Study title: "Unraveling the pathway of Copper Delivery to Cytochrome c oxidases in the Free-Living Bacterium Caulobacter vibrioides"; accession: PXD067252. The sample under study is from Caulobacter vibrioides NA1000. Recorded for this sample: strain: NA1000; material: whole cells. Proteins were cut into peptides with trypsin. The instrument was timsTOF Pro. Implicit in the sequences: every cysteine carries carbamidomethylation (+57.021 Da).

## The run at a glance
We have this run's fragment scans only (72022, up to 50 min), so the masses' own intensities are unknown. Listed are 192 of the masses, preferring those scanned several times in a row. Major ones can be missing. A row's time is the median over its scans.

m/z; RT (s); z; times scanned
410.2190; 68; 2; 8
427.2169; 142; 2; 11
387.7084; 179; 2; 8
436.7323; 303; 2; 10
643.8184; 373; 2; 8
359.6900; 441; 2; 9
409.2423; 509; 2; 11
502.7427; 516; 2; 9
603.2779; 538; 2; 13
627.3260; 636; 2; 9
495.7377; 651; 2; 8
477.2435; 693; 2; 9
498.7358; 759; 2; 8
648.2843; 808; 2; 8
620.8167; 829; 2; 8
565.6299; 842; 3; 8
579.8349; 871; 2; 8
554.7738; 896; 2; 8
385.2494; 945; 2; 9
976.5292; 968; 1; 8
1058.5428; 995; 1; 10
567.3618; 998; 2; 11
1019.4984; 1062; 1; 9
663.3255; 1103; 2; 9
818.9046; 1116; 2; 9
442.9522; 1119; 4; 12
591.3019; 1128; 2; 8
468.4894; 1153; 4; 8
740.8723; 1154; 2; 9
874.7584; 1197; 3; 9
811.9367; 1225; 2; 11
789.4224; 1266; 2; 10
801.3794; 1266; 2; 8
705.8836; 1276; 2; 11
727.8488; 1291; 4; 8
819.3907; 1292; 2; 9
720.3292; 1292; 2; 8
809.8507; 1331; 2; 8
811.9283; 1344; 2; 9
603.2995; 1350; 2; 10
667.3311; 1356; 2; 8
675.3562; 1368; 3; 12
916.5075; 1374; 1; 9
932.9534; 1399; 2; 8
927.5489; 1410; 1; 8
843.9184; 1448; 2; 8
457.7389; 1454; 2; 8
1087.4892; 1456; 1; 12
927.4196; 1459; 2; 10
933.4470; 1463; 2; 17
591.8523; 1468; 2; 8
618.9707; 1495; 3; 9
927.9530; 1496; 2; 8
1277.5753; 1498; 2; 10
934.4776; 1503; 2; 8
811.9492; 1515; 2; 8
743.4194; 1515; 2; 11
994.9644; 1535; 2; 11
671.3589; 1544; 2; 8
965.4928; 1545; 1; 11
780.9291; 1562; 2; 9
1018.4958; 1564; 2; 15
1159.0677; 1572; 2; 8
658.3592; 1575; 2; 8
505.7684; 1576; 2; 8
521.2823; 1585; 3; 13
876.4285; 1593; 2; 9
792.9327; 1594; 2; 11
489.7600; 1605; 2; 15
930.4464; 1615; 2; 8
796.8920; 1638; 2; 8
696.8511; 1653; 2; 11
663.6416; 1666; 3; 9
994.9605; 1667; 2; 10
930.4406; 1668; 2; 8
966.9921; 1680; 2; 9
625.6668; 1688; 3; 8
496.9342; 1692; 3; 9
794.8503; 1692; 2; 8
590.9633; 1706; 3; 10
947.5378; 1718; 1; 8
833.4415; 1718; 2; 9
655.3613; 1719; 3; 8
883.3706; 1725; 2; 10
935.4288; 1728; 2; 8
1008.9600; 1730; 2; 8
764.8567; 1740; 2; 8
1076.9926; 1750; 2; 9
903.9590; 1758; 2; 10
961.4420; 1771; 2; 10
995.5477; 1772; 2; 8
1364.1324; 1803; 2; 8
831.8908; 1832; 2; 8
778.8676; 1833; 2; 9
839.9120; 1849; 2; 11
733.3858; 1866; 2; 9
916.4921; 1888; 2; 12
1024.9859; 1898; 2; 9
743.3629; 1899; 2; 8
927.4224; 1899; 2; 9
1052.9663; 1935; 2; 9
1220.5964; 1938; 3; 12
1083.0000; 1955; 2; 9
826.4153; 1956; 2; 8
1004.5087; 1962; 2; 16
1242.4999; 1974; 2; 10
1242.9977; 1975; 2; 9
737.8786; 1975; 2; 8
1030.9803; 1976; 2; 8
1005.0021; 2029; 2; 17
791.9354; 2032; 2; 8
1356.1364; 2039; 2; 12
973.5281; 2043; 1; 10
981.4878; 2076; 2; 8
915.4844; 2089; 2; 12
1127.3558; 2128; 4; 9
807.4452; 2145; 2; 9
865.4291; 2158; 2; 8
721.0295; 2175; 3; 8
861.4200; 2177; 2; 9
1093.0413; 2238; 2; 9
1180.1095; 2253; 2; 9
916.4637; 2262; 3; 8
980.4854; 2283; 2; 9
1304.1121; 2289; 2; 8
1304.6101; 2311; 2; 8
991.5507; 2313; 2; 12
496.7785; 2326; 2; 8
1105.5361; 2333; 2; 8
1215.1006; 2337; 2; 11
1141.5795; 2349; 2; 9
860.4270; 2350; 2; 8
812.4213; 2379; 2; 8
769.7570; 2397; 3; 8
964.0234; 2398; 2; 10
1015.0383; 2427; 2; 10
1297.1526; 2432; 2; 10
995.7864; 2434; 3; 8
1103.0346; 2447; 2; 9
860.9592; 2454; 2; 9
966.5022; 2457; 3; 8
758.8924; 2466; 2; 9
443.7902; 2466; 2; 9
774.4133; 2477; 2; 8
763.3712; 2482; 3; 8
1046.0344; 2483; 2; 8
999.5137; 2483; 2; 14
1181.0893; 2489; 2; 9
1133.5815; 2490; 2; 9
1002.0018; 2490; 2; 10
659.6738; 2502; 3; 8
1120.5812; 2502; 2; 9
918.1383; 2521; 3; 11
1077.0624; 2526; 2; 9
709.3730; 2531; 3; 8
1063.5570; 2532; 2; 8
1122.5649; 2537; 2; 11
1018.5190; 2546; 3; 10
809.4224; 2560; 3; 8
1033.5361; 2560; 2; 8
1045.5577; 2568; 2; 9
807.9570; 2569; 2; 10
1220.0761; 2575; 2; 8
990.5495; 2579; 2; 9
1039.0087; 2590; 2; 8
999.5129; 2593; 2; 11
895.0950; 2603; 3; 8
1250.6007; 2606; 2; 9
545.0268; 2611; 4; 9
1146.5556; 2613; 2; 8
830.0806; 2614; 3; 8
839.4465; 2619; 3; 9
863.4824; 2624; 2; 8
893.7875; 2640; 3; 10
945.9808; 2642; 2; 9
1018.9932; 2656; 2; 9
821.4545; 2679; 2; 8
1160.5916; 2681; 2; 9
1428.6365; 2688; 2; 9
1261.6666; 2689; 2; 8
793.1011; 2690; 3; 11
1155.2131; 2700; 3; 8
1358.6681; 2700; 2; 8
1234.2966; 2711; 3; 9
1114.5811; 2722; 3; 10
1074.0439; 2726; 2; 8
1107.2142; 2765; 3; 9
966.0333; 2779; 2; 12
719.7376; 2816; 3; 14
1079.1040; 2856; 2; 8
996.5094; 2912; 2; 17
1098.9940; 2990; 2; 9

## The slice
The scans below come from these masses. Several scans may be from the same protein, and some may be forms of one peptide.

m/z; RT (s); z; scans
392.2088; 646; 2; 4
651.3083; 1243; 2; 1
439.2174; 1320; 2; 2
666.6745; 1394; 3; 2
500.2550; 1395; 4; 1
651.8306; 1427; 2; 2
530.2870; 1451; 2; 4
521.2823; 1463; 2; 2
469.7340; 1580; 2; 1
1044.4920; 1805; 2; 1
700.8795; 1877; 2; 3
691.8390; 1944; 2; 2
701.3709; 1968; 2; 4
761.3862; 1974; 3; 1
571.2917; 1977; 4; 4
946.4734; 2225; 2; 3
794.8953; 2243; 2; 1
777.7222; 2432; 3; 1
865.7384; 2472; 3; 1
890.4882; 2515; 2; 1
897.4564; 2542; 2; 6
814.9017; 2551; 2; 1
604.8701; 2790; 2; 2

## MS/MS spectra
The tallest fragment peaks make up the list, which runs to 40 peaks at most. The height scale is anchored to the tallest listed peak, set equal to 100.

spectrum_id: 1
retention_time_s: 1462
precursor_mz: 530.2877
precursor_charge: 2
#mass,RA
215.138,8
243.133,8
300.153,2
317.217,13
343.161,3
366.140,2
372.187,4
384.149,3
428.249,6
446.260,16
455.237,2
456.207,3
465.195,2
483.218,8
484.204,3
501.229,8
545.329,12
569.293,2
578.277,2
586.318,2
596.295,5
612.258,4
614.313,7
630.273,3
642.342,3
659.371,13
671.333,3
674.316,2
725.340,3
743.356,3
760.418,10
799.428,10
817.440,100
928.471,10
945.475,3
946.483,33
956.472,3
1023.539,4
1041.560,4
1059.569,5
Rank 1: LEGTNVELGK, probability 0.99
Matched peaks: y8 = 817.440, y9 = 946.483, y4 = 446.260, y6 = 659.371, y3 = 317.217, y5 = 545.329, y8-H2O = 799.428, y9-H2O = 928.471, y7 = 760.418, b2 = 243.133, a2 = 215.138, b6 = 614.313, y4-H2O = 428.249, precursor = 1059.569, int. GTNV = 372.187, y6-NH3 = 642.342, b7-H2O = 725.340, int. NVE = 343.161, b7 = 743.356, b3 = 300.153, a6 = 586.318

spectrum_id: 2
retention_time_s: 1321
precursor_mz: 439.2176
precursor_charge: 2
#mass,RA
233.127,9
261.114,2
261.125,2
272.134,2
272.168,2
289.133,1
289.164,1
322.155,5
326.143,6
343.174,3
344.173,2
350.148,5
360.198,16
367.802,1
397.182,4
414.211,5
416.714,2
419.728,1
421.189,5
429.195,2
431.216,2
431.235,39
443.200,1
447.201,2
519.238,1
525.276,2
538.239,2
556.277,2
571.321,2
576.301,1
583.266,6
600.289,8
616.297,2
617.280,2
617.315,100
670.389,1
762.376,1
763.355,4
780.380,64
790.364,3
Rank 1: PYWAANR, probability 0.99
Matched peaks: y5 = 617.315, y6 = 780.380, y4 = 431.235, y3 = 360.198, a2 = 233.127, y5-NH3 = 600.289, int. YW = 350.148, int. YWA = 421.189, y4-NH3 = 414.211, int. YW-CO = 322.155, y6-NH3 = 763.355, y3-NH3 = 343.174, b2 = 261.125, y2-NH3 = 272.134, b3 = 447.201, b3-H2O = 429.195, y2 = 289.164

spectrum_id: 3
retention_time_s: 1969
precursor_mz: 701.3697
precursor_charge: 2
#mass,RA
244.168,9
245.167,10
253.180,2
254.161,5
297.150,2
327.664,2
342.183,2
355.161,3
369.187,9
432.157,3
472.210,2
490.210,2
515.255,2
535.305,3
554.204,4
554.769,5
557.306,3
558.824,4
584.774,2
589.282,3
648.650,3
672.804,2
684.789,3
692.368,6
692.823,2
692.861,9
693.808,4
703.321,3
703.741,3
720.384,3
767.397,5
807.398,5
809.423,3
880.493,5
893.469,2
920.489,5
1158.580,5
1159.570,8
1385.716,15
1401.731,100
Rank 1: RPN(deam)GDLLIYDPK, probability 0.95
Matched peaks: precursor = 1401.731, b3 = 369.187, precursor-NH3++ = 692.861, y2 = 244.168, precursor-H2O++ = 692.368, b7 = 767.397, b10 = 1158.580, b2 = 254.161, b8 = 880.493, b6++ = 327.664

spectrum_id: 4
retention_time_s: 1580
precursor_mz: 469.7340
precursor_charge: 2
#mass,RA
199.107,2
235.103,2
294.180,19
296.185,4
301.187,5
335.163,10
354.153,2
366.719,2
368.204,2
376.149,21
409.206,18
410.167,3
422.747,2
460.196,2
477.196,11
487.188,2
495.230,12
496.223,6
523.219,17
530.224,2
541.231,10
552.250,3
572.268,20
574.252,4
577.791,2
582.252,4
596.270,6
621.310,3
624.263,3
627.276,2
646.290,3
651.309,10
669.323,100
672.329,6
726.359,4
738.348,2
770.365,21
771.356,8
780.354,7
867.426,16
Rank 1: APTPYDFK, probability 0.99
Matched peaks: y5 = 669.323, y6 = 770.365, int. PYD = 376.149, y4 = 572.268, y2 = 294.180, y3 = 409.206, int. PYDF = 523.219, y7 = 867.426, int. TPYD = 477.196, y5++ = 335.163, y5-H2O = 651.309, int. PTPYD = 574.252, b6-H2O = 627.276, int. PT = 199.107

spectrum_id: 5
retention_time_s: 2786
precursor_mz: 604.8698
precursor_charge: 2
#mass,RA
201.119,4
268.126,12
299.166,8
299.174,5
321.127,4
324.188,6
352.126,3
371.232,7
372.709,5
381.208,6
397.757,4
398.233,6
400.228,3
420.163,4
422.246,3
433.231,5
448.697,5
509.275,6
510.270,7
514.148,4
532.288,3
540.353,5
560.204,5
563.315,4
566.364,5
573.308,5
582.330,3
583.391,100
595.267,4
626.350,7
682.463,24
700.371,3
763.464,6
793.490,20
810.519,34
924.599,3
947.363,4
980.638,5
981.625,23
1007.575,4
Rank 1: EVGLQVPLVVR, probability 0.99
Matched peaks: y5 = 583.391, y7 = 810.519, y6 = 682.463, y7-NH3 = 793.490, b3-H2O = 268.126, b6 = 626.350, b4-H2O = 381.208, b5-H2O = 509.275, int. GLQ = 299.174, y9 = 980.638, y5-NH3 = 566.364, y10++ = 540.353

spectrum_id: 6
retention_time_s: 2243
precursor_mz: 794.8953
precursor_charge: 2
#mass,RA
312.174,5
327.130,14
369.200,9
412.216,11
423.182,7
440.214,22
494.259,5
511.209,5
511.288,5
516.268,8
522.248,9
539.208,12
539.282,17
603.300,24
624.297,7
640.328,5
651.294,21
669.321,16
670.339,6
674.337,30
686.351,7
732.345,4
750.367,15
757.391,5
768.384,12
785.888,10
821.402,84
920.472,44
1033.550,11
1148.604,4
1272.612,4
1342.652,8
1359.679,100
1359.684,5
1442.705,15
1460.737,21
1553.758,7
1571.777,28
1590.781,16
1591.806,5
Rank 1: GATPDNLVFASFGHR, probability 0.99
Matched peaks: y12 = 1359.679, y7 = 821.402, y8 = 920.472, y6 = 674.337, y5 = 603.300, int. PDNL = 440.214, y13 = 1460.737, int. PDNLV = 539.282, b7 = 669.321, y13-H2O = 1442.705, b8-H2O = 750.367, int. PDN = 327.130, b6-NH3 = 539.208, b8 = 768.384, y9 = 1033.550, precursor-H2O++ = 785.888, y3 = 369.200, y12-NH3 = 1342.652, y4 = 516.268, int. PDNLVF = 686.351, y14-H2O++ = 757.391, y2 = 312.174

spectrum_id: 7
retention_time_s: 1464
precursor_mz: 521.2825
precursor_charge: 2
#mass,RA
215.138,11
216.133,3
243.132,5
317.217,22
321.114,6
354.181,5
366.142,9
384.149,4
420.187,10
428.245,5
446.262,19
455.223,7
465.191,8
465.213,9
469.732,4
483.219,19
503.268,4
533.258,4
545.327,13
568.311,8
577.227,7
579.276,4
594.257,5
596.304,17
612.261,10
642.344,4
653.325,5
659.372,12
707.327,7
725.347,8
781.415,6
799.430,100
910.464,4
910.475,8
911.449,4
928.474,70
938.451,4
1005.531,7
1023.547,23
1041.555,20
Against scan 1, this peptide measures about 18.01 Da lighter. The peaks in common include that scan's b2, y3, y4, y5 and y6. Moved by the same mass: scan 1's b6 to 596.304, b7 to 725.347, y8 to 799.430, y9 to 928.474.
Rank 1: LEGT(-h2o)NVELGK, probability 0.90
Matched peaks: y8 = 799.430, y9 = 928.474, y3 = 317.217, precursor = 1041.555, y4 = 446.262, b6 = 596.304, y5 = 545.327, y6 = 659.372, a2 = 215.138, b7 = 725.347, a6 = 568.311, b7-H2O = 707.327, y8-H2O = 781.415, y4-H2O = 428.245, b2 = 243.132, int. EGT(-h2o)N = 384.149, y9-H2O = 910.464, y6-NH3 = 642.344, b6-NH3 = 579.276, y9-NH3 = 911.449

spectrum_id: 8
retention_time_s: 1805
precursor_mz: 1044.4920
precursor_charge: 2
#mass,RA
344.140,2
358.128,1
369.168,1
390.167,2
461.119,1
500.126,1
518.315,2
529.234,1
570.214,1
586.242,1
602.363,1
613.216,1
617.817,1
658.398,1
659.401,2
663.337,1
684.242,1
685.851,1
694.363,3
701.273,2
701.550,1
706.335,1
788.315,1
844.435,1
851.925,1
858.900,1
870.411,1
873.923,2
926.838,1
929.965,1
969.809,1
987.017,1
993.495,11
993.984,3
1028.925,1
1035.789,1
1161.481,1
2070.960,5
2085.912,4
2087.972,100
Rank 1: DDLANGDPGQFNADGLGAGKR, probability 0.90
Matched peaks: precursor = 2087.972, y14++ = 694.363, b7 = 701.273, b3 = 344.140, y14-NH3++ = 685.851, b6 = 586.242, y7 = 658.398, b7-NH3 = 684.242, b5 = 529.234

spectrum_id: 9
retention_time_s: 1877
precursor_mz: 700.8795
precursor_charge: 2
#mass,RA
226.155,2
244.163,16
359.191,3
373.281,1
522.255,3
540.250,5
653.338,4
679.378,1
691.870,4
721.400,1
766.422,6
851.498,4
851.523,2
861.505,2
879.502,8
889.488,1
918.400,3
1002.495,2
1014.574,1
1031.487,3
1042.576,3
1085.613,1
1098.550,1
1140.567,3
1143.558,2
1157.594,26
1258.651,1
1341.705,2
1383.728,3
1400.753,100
Against scan 3, this peptide measures about 0.98 Da lighter. Recurring here: scan 3's y2. Shifted by that mass: scan 3's b7 to 766.422, b8 to 879.502, b10 to 1157.594.
Rank 1: RPNGDLLIYDPK, probability 0.99
Matched peaks: precursor = 1400.753, b10 = 1157.594, y2 = 244.163, b8 = 879.502, b7 = 766.422, b5 = 540.250, precursor-H2O++ = 691.870, b6 = 653.338, b10-NH3 = 1140.567, b9 = 1042.576, y4 = 522.255, y3 = 359.191, y7 = 861.505, y2-H2O = 226.155, a9 = 1014.574

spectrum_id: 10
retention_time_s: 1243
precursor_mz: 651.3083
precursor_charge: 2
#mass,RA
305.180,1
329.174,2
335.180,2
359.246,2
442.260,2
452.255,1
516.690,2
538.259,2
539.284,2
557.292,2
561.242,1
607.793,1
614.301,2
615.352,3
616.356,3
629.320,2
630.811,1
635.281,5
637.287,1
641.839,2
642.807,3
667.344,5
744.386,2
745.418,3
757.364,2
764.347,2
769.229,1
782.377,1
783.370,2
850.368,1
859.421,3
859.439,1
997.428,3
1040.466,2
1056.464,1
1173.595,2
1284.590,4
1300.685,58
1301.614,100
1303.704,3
Rank 1: SFERN(deam)GASFSAK, probability 0.90
Matched peaks: precursor = 1301.614, b5 = 635.281, y7 = 667.344, b9 = 997.428, precursor-NH3++ = 642.807, y8-H2O = 764.347, y5 = 539.284, y3 = 305.180, y4 = 452.255, y8 = 782.377, b8 = 850.368, y11++ = 607.793

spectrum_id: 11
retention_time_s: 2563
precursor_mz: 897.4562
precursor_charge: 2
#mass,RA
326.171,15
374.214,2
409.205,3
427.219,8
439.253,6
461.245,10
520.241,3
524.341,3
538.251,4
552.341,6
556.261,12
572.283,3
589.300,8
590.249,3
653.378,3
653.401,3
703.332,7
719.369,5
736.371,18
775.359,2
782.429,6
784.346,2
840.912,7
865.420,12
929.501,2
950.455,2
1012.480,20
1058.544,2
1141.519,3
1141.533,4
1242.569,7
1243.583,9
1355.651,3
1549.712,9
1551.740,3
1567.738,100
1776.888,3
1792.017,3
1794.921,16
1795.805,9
Rank 1: LLPDITEFEFQSQAR, probability 0.99
Matched peaks: y13 = 1567.738, y8 = 1012.480, y6 = 736.371, int. LPD = 326.171, y7 = 865.420, int. PDITE = 556.261, y4 = 461.245, y13-H2O = 1549.712, y10 13C = 1243.583, y5 = 589.300, int. PDIT = 427.219, y10 = 1242.569, y14++ = 840.912, int. PDITEF = 703.332, b5 = 552.341, b4 = 439.253, b7 = 782.429, y9 = 1141.533, y11 = 1355.651, a5 = 524.341, b6 = 653.378, y5-NH3 = 572.283, y3 = 374.214, b8 = 929.501, b9 = 1058.544, y13-H2O++ = 775.359

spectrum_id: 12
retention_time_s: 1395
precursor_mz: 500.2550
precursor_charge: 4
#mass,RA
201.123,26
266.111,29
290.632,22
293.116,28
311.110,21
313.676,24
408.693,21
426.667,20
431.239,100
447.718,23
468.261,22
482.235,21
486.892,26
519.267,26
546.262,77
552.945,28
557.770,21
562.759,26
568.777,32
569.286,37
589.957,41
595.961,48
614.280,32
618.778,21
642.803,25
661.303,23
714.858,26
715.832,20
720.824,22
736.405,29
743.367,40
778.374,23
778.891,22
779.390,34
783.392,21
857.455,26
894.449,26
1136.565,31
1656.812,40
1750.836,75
Rank 1: IVETAGYKPQEHVDHFK, probability 0.90
Matched peaks: y3 = 431.239, y4 = 546.262, y15+++ = 595.961, y14 = 1656.812, y9++ = 568.777, y9 = 1136.565, y14+++ = 552.945, y13+++ = 519.267, y7-NH3++ = 447.718, y13++ = 778.374

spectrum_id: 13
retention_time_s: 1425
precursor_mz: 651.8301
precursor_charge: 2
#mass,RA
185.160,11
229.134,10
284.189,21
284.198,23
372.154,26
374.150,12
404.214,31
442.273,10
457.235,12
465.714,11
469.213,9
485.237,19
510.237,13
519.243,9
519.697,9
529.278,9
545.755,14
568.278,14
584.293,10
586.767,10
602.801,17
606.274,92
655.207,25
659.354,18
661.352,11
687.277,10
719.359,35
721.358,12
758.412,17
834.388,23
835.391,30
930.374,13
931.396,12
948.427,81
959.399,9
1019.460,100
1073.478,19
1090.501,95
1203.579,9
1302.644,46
Rank 1: VIAANDLSDGAEK, probability 0.99
Matched peaks: y10 = 1019.460, y11 = 1090.501, y6 = 606.274, y9 = 948.427, y7 = 719.359, y4 = 404.214, int. AAND = 372.154, y8 = 834.388, b3 = 284.198, y11-NH3 = 1073.478, y11++ = 545.755, y10++ = 510.237, y9-NH3 = 931.396, y9-H2O++ = 465.714, y12 = 1203.579, y5 = 519.243

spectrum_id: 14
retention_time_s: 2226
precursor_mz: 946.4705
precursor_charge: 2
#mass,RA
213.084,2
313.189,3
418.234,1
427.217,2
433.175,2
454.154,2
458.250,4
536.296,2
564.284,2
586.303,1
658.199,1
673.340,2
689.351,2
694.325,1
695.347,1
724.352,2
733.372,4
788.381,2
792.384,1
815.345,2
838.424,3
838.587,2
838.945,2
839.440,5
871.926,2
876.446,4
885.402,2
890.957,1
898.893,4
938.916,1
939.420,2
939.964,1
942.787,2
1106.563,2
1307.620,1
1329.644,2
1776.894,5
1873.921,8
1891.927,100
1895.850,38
Rank 1: DTPIHAIQIDDSQPWR, probability 0.90
Matched peaks: precursor = 1891.927, y15 = 1776.894, y3 = 458.250, b8 = 876.446, y12++ = 733.372, y14++ = 838.424, y5 = 673.340, y12-H2O++ = 724.352, b5 = 564.284, y6 = 788.381, b4 = 427.217, y7-H2O = 885.402, y4 = 586.303

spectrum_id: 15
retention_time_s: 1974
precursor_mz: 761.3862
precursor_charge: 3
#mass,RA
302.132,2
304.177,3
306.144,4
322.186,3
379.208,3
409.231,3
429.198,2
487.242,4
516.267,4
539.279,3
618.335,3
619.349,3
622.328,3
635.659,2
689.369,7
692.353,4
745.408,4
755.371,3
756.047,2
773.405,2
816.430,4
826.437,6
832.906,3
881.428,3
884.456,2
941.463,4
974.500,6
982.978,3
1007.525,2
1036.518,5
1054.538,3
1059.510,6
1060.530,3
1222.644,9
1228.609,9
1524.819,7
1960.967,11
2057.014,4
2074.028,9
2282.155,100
Rank 1: HALGHGSLAESPAIDHAMLQAR, probability 0.99
Matched peaks: precursor = 2282.155, y19 = 1960.967, y11 = 1222.644, y20 = 2074.028, b13 = 1228.609, y6 = 689.369, y7 = 826.437, y9-H2O = 1036.518, b10++ = 487.242, b5 = 516.267, y8 = 941.463, a8 = 745.408, y20-NH3 = 2057.014, b4 = 379.208, b17++ = 832.906, b3 = 322.186, b3-H2O = 304.177, y9 = 1054.538, y14++ = 755.371, b11 = 1060.530, y5 = 618.335, b8 = 773.405

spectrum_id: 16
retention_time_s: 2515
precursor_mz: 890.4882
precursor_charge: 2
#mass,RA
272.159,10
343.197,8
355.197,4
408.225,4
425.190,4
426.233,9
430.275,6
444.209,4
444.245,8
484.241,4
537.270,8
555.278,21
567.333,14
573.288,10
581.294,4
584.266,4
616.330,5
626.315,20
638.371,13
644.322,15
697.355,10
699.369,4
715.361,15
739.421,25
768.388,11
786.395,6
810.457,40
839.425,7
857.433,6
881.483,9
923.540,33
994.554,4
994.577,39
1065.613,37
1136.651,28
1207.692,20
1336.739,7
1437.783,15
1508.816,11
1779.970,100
Rank 1: SALATEAAAALATAHALAR, probability 0.99
Matched peaks: precursor = 1779.970, y8 = 810.457, y10 = 994.577, y11 = 1065.613, y9 = 923.540, y12 = 1136.651, y7 = 739.421, b6-H2O = 555.278, y13 = 1207.692, b7-H2O = 626.315, b7 = 644.322, y15 = 1437.783, b8 = 715.361, y5 = 567.333, y6 = 638.371, y16 = 1508.816, b9-H2O = 768.388, b8-H2O = 697.355, b3 = 272.159, b6 = 573.288, b5-H2O = 426.233, precursor-H2O++ = 881.483, b4 = 343.197, b5 = 444.245, y14 = 1336.739, b10-H2O = 839.425, b9 = 786.395, y4 = 430.275, b10 = 857.433, a7 = 616.330

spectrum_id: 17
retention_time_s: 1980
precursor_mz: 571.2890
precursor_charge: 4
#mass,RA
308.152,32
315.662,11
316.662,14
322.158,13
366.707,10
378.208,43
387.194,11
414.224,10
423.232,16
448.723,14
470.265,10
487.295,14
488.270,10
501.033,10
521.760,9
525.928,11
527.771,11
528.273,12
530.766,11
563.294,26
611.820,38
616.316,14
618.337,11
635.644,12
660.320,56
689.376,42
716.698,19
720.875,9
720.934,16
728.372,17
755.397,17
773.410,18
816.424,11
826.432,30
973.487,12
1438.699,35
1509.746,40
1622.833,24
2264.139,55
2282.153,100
Same neutral mass as scan 15, in a different charge state and at about the same time. The peaks in common include scan 15's b8, y5, y6 and y7.
Rank 1: HALGHGSLAESPAIDHAMLQAR, probability 0.99
Matched peaks: precursor = 2282.153, b7 = 660.320, y6 = 689.376, y14 = 1509.746, y11++ = 611.820, y13 = 1438.699, y7 = 826.432, y10++ = 563.294, y15 = 1622.833, b8 = 773.410, b8-H2O = 755.397, y4 = 487.295, y9++ 13C = 528.273, b10 = 973.487, b11++ = 530.766, y9++ = 527.771, y5 = 618.337, y4-NH3 = 470.265, b11-H2O++ = 521.760

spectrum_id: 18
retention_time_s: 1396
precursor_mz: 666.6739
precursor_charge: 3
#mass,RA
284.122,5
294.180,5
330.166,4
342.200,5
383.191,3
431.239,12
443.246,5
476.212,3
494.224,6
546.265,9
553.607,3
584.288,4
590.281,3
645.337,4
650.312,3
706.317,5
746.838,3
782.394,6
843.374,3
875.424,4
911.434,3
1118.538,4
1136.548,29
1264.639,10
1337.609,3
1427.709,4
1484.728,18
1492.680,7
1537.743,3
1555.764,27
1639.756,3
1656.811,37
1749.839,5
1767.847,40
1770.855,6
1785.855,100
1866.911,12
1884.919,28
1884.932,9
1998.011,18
The same neutral mass as scan 12, at another charge and at about the same time. The peaks in common include scan 12's y3, y4, y9 and y14.
Rank 1: IVETAGYKPQEHVDHFK, probability 0.99
Matched peaks: y15 = 1785.855, y15-H2O = 1767.847, y14 = 1656.811, y9 = 1136.548, y16 = 1884.919, y13 = 1555.764, y12 = 1484.728, precursor = 1998.011, y3 = 431.239, y16-H2O = 1866.911, y10 = 1264.639, y4 = 546.265, y6 = 782.394, int. PQEHVD = 706.317, b3 = 342.200, b4 = 443.246, y2 = 294.180, int. VET = 330.166, y5 = 645.337, y9-H2O = 1118.538, y11 = 1427.709, y7 = 911.434, y6-NH3++ = 383.191, y13-H2O = 1537.743

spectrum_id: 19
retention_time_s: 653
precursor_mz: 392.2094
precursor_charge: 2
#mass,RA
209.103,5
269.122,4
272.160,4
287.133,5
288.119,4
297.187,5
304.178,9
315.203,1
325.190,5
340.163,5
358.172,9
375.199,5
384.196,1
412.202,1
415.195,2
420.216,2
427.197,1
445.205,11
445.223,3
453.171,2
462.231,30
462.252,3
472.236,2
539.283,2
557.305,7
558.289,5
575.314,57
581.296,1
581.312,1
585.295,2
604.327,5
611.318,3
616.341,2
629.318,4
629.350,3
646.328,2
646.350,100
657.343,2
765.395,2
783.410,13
Rank 1: HALSAER, probability 0.99
Matched peaks: y6 = 646.350, y5 = 575.314, y4 = 462.231, precursor = 783.410, y4-NH3 = 445.205, y3-NH3 = 358.172, b3-H2O = 304.178, y5-H2O = 557.305, y2-NH3 = 287.133, y3 = 375.199, b2 = 209.103, y5-NH3 = 558.289, int. SAE = 288.119, int. ALS = 272.160

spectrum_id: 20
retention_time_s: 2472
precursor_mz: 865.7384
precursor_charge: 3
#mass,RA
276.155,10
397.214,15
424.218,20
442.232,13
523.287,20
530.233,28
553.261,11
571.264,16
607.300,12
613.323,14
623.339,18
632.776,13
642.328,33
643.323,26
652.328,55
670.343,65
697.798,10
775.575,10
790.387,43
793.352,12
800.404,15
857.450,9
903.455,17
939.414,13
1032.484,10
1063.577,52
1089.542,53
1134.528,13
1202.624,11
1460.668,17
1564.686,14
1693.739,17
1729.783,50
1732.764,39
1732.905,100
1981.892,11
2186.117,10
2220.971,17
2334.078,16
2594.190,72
Rank 1: VYLHTGEYEDGELGELFIDMHK, probability 0.90
Matched peaks: y9 = 1089.542, y6 = 790.387, y4 = 530.233, y5 = 643.323, b7 = 800.404, b11++ = 632.776, y10 = 1202.624, y17 = 1981.892

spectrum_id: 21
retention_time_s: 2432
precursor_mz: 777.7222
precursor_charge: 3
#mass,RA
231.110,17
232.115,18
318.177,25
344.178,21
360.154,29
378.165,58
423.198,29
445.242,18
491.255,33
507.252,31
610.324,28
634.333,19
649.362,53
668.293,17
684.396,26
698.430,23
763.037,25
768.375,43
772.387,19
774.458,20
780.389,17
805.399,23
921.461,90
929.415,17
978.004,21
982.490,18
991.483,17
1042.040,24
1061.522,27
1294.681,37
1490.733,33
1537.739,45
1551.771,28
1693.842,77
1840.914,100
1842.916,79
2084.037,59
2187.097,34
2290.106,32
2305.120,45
Rank 1: FTELFGVEHPIAQGGMQWVGK, probability 0.90
Matched peaks: y17 = 1840.914, b17 = 1842.916, y16 = 1693.842, b3 = 378.165, y14 = 1537.739, b4 = 491.255, y8-NH3++ = 423.198, b3-H2O = 360.154, y10 = 1061.522, y19++ = 1042.040, y7 = 805.399, b2-H2O = 231.110

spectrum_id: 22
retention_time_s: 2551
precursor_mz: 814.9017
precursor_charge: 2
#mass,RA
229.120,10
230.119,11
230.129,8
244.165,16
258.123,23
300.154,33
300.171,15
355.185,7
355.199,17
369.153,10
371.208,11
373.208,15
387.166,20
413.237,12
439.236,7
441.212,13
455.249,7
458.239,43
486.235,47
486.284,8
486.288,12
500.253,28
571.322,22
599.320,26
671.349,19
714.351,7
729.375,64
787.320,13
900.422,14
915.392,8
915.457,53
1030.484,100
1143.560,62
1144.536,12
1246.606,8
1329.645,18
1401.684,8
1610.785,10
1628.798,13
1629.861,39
Rank 1: VEAWLDWGGEIEPK, probability 0.99
Matched peaks: y9 = 1030.484, y7 = 729.375, y10 = 1143.560, y8 = 915.457, b4 = 486.235, y8++ = 458.239, b3 = 300.154, int. EAWL = 500.253, b5 = 599.320, int. AW = 258.123, a5 = 571.322, int. EAW = 387.166, y11 = 1329.645, y3-H2O = 355.199, y2 = 244.165, y3 = 373.208, int. WL = 300.171, b7 = 900.422, precursor = 1628.798, y4 = 486.288, int. AWL = 371.208, int. EAW-H2O = 369.153, b2 = 229.120, int. AW-CO = 230.129, b6 = 714.351

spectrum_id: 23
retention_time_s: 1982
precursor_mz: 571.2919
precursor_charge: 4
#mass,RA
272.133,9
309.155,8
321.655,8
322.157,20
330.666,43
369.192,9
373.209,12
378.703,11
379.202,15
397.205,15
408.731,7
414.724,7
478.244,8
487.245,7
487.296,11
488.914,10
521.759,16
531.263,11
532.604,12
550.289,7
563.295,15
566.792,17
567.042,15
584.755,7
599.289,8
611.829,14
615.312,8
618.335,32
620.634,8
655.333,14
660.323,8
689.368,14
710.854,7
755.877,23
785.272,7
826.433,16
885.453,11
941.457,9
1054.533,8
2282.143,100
Same neutral mass as scan 15, at another charge and at about the same time. Shared peaks include scan 15's b4, b10++, y5, y6, y7, y8 and y9.
Rank 1: HALGHGSLAESPAIDHAMLQAR, probability 0.99
Matched peaks: precursor = 2282.143, b7++ = 330.666, y5 = 618.335, precursor-H2O++++ = 566.792, b11-H2O++ = 521.759, y7 = 826.433, precursor-NH3++++ = 567.042, int. PAID = 397.205, y10++ = 563.295, b4 = 379.202, y11++ = 611.829, y6 = 689.368, y12++ = 655.333, y4 = 487.296, y8 = 941.457, b18+++ = 599.289, y9 = 1054.533, b7-H2O++ = 321.655, b7 = 660.323, b10-H2O++ = 478.244, y13-H2O++ = 710.854, b10++ = 487.245

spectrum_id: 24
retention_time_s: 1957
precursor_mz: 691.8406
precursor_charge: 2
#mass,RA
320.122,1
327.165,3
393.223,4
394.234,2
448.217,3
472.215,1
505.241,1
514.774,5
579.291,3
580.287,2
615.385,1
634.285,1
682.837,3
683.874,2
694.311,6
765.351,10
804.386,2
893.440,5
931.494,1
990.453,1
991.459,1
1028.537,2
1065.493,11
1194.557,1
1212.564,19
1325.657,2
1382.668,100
Rank 1: GLFGDKADADAFR, probability 0.99
Matched peaks: precursor = 1382.668, y11 = 1212.564, y10 = 1065.493, y7 = 765.351, y6 = 694.311, y8 = 893.440, y3 = 393.223, precursor-H2O++ = 682.837, int. FGDK = 448.217, y5 = 579.291, b8 = 804.386, y12 = 1325.657, y11-H2O = 1194.557, int. FGD = 320.122, y9-NH3 = 991.459, b10 = 990.453, b5-H2O = 472.215

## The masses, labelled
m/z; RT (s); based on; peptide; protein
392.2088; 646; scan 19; HALSAER; Nitropropane dioxygenase/trans-enoyl-CoA reductase family (A0A0H3CC85)
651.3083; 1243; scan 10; SFERN(deam)GASFSAK; Pyocin large subunit family protein (A0A0H3CE66)
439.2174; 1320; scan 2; PYWAANR; Pyocin large subunit family protein (A0A0H3CE66)
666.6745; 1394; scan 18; IVETAGYKPQEHVDHFK; Nitropropane dioxygenase/trans-enoyl-CoA reductase family (A0A0H3CC85)
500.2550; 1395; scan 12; IVETAGYKPQEHVDHFK; Nitropropane dioxygenase/trans-enoyl-CoA reductase family (A0A0H3CC85)
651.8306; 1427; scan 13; VIAANDLSDGAEK; sucC
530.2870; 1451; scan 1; LEGTNVELGK; sucC
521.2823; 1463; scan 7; LEGT(-h2o)NVELGK; sucC
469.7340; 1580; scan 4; APTPYDFK; Vitamin B12-dependent ribonucleotide reductase (A0A0H3C970)
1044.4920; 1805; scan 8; DDLANGDPGQFNADGLGAGKR; Vitamin B12-dependent ribonucleotide reductase (A0A0H3C970)
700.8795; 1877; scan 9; RPNGDLLIYDPK; Pyocin large subunit family protein (A0A0H3CE66)
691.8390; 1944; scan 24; GLFGDKADADAFR; Vitamin B12-dependent ribonucleotide reductase (A0A0H3C970)
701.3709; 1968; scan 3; RPN(deam)GDLLIYDPK; Pyocin large subunit family protein (A0A0H3CE66)
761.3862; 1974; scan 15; HALGHGSLAESPAIDHAMLQAR; Vitamin B12-dependent ribonucleotide reductase (A0A0H3C970)
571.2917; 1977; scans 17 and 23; HALGHGSLAESPAIDHAMLQAR; Vitamin B12-dependent ribonucleotide reductase (A0A0H3C970)
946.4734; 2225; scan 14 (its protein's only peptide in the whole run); DTPIHAIQIDDSQPWR; WbqC-like family protein (A0A0H3CBX5) (rests on one peptide)
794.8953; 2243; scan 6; GATPDNLVFASFGHR; Vitamin B12-dependent ribonucleotide reductase (A0A0H3C970)
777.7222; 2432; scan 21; FTELFGVEHPIAQGGMQWVGK; Nitropropane dioxygenase/trans-enoyl-CoA reductase family (A0A0H3CC85)
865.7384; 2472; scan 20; VYLHTGEYEDGELGELFIDMHK; Vitamin B12-dependent ribonucleotide reductase (A0A0H3C970)
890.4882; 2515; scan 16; SALATEAAAALATAHALAR; Vitamin B12-dependent ribonucleotide reductase (A0A0H3C970)
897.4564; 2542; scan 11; LLPDITEFEFQSQAR; Vitamin B12-dependent ribonucleotide reductase (A0A0H3C970)
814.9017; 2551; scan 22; VEAWLDWGGEIEPK; Vitamin B12-dependent ribonucleotide reductase (A0A0H3C970)
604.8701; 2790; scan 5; EVGLQVPLVVR; sucC

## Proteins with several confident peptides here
- Scans 1, 5, 7 and 13: 3 peptides of Succinate--CoA ligase [ADP-forming] subunit beta (sucC, B8GYZ1). These scans cover residues 348-368 and 378-390 of its 399 residues.
- Scans 2, 3, 9 and 10: 3 peptides of Pyocin large subunit family protein (CCNA_03826, A0A0H3CE66). These scans cover residues 70-76, 87-98 and 123-134 of its 184 residues.
- Scans 4, 6, 8, 11, 15, 16, 17, 20, 22, 23 and 24: 9 peptides of Vitamin B12-dependent ribonucleotide reductase (CCNA_01966, A0A0H3C970). These scans cover residues 39-52, 74-86, 109-123, 379-397, 468-489, 640-647, 705-726, 798-818 and 845-859 of its 907 residues.
- Scans 12, 18, 19 and 21: 3 peptides of Nitropropane dioxygenase/trans-enoyl-CoA reductase family (CCNA_03085, A0A0H3CC85). These scans cover residues 7-27, 98-114 and 129-135 of its 325 residues.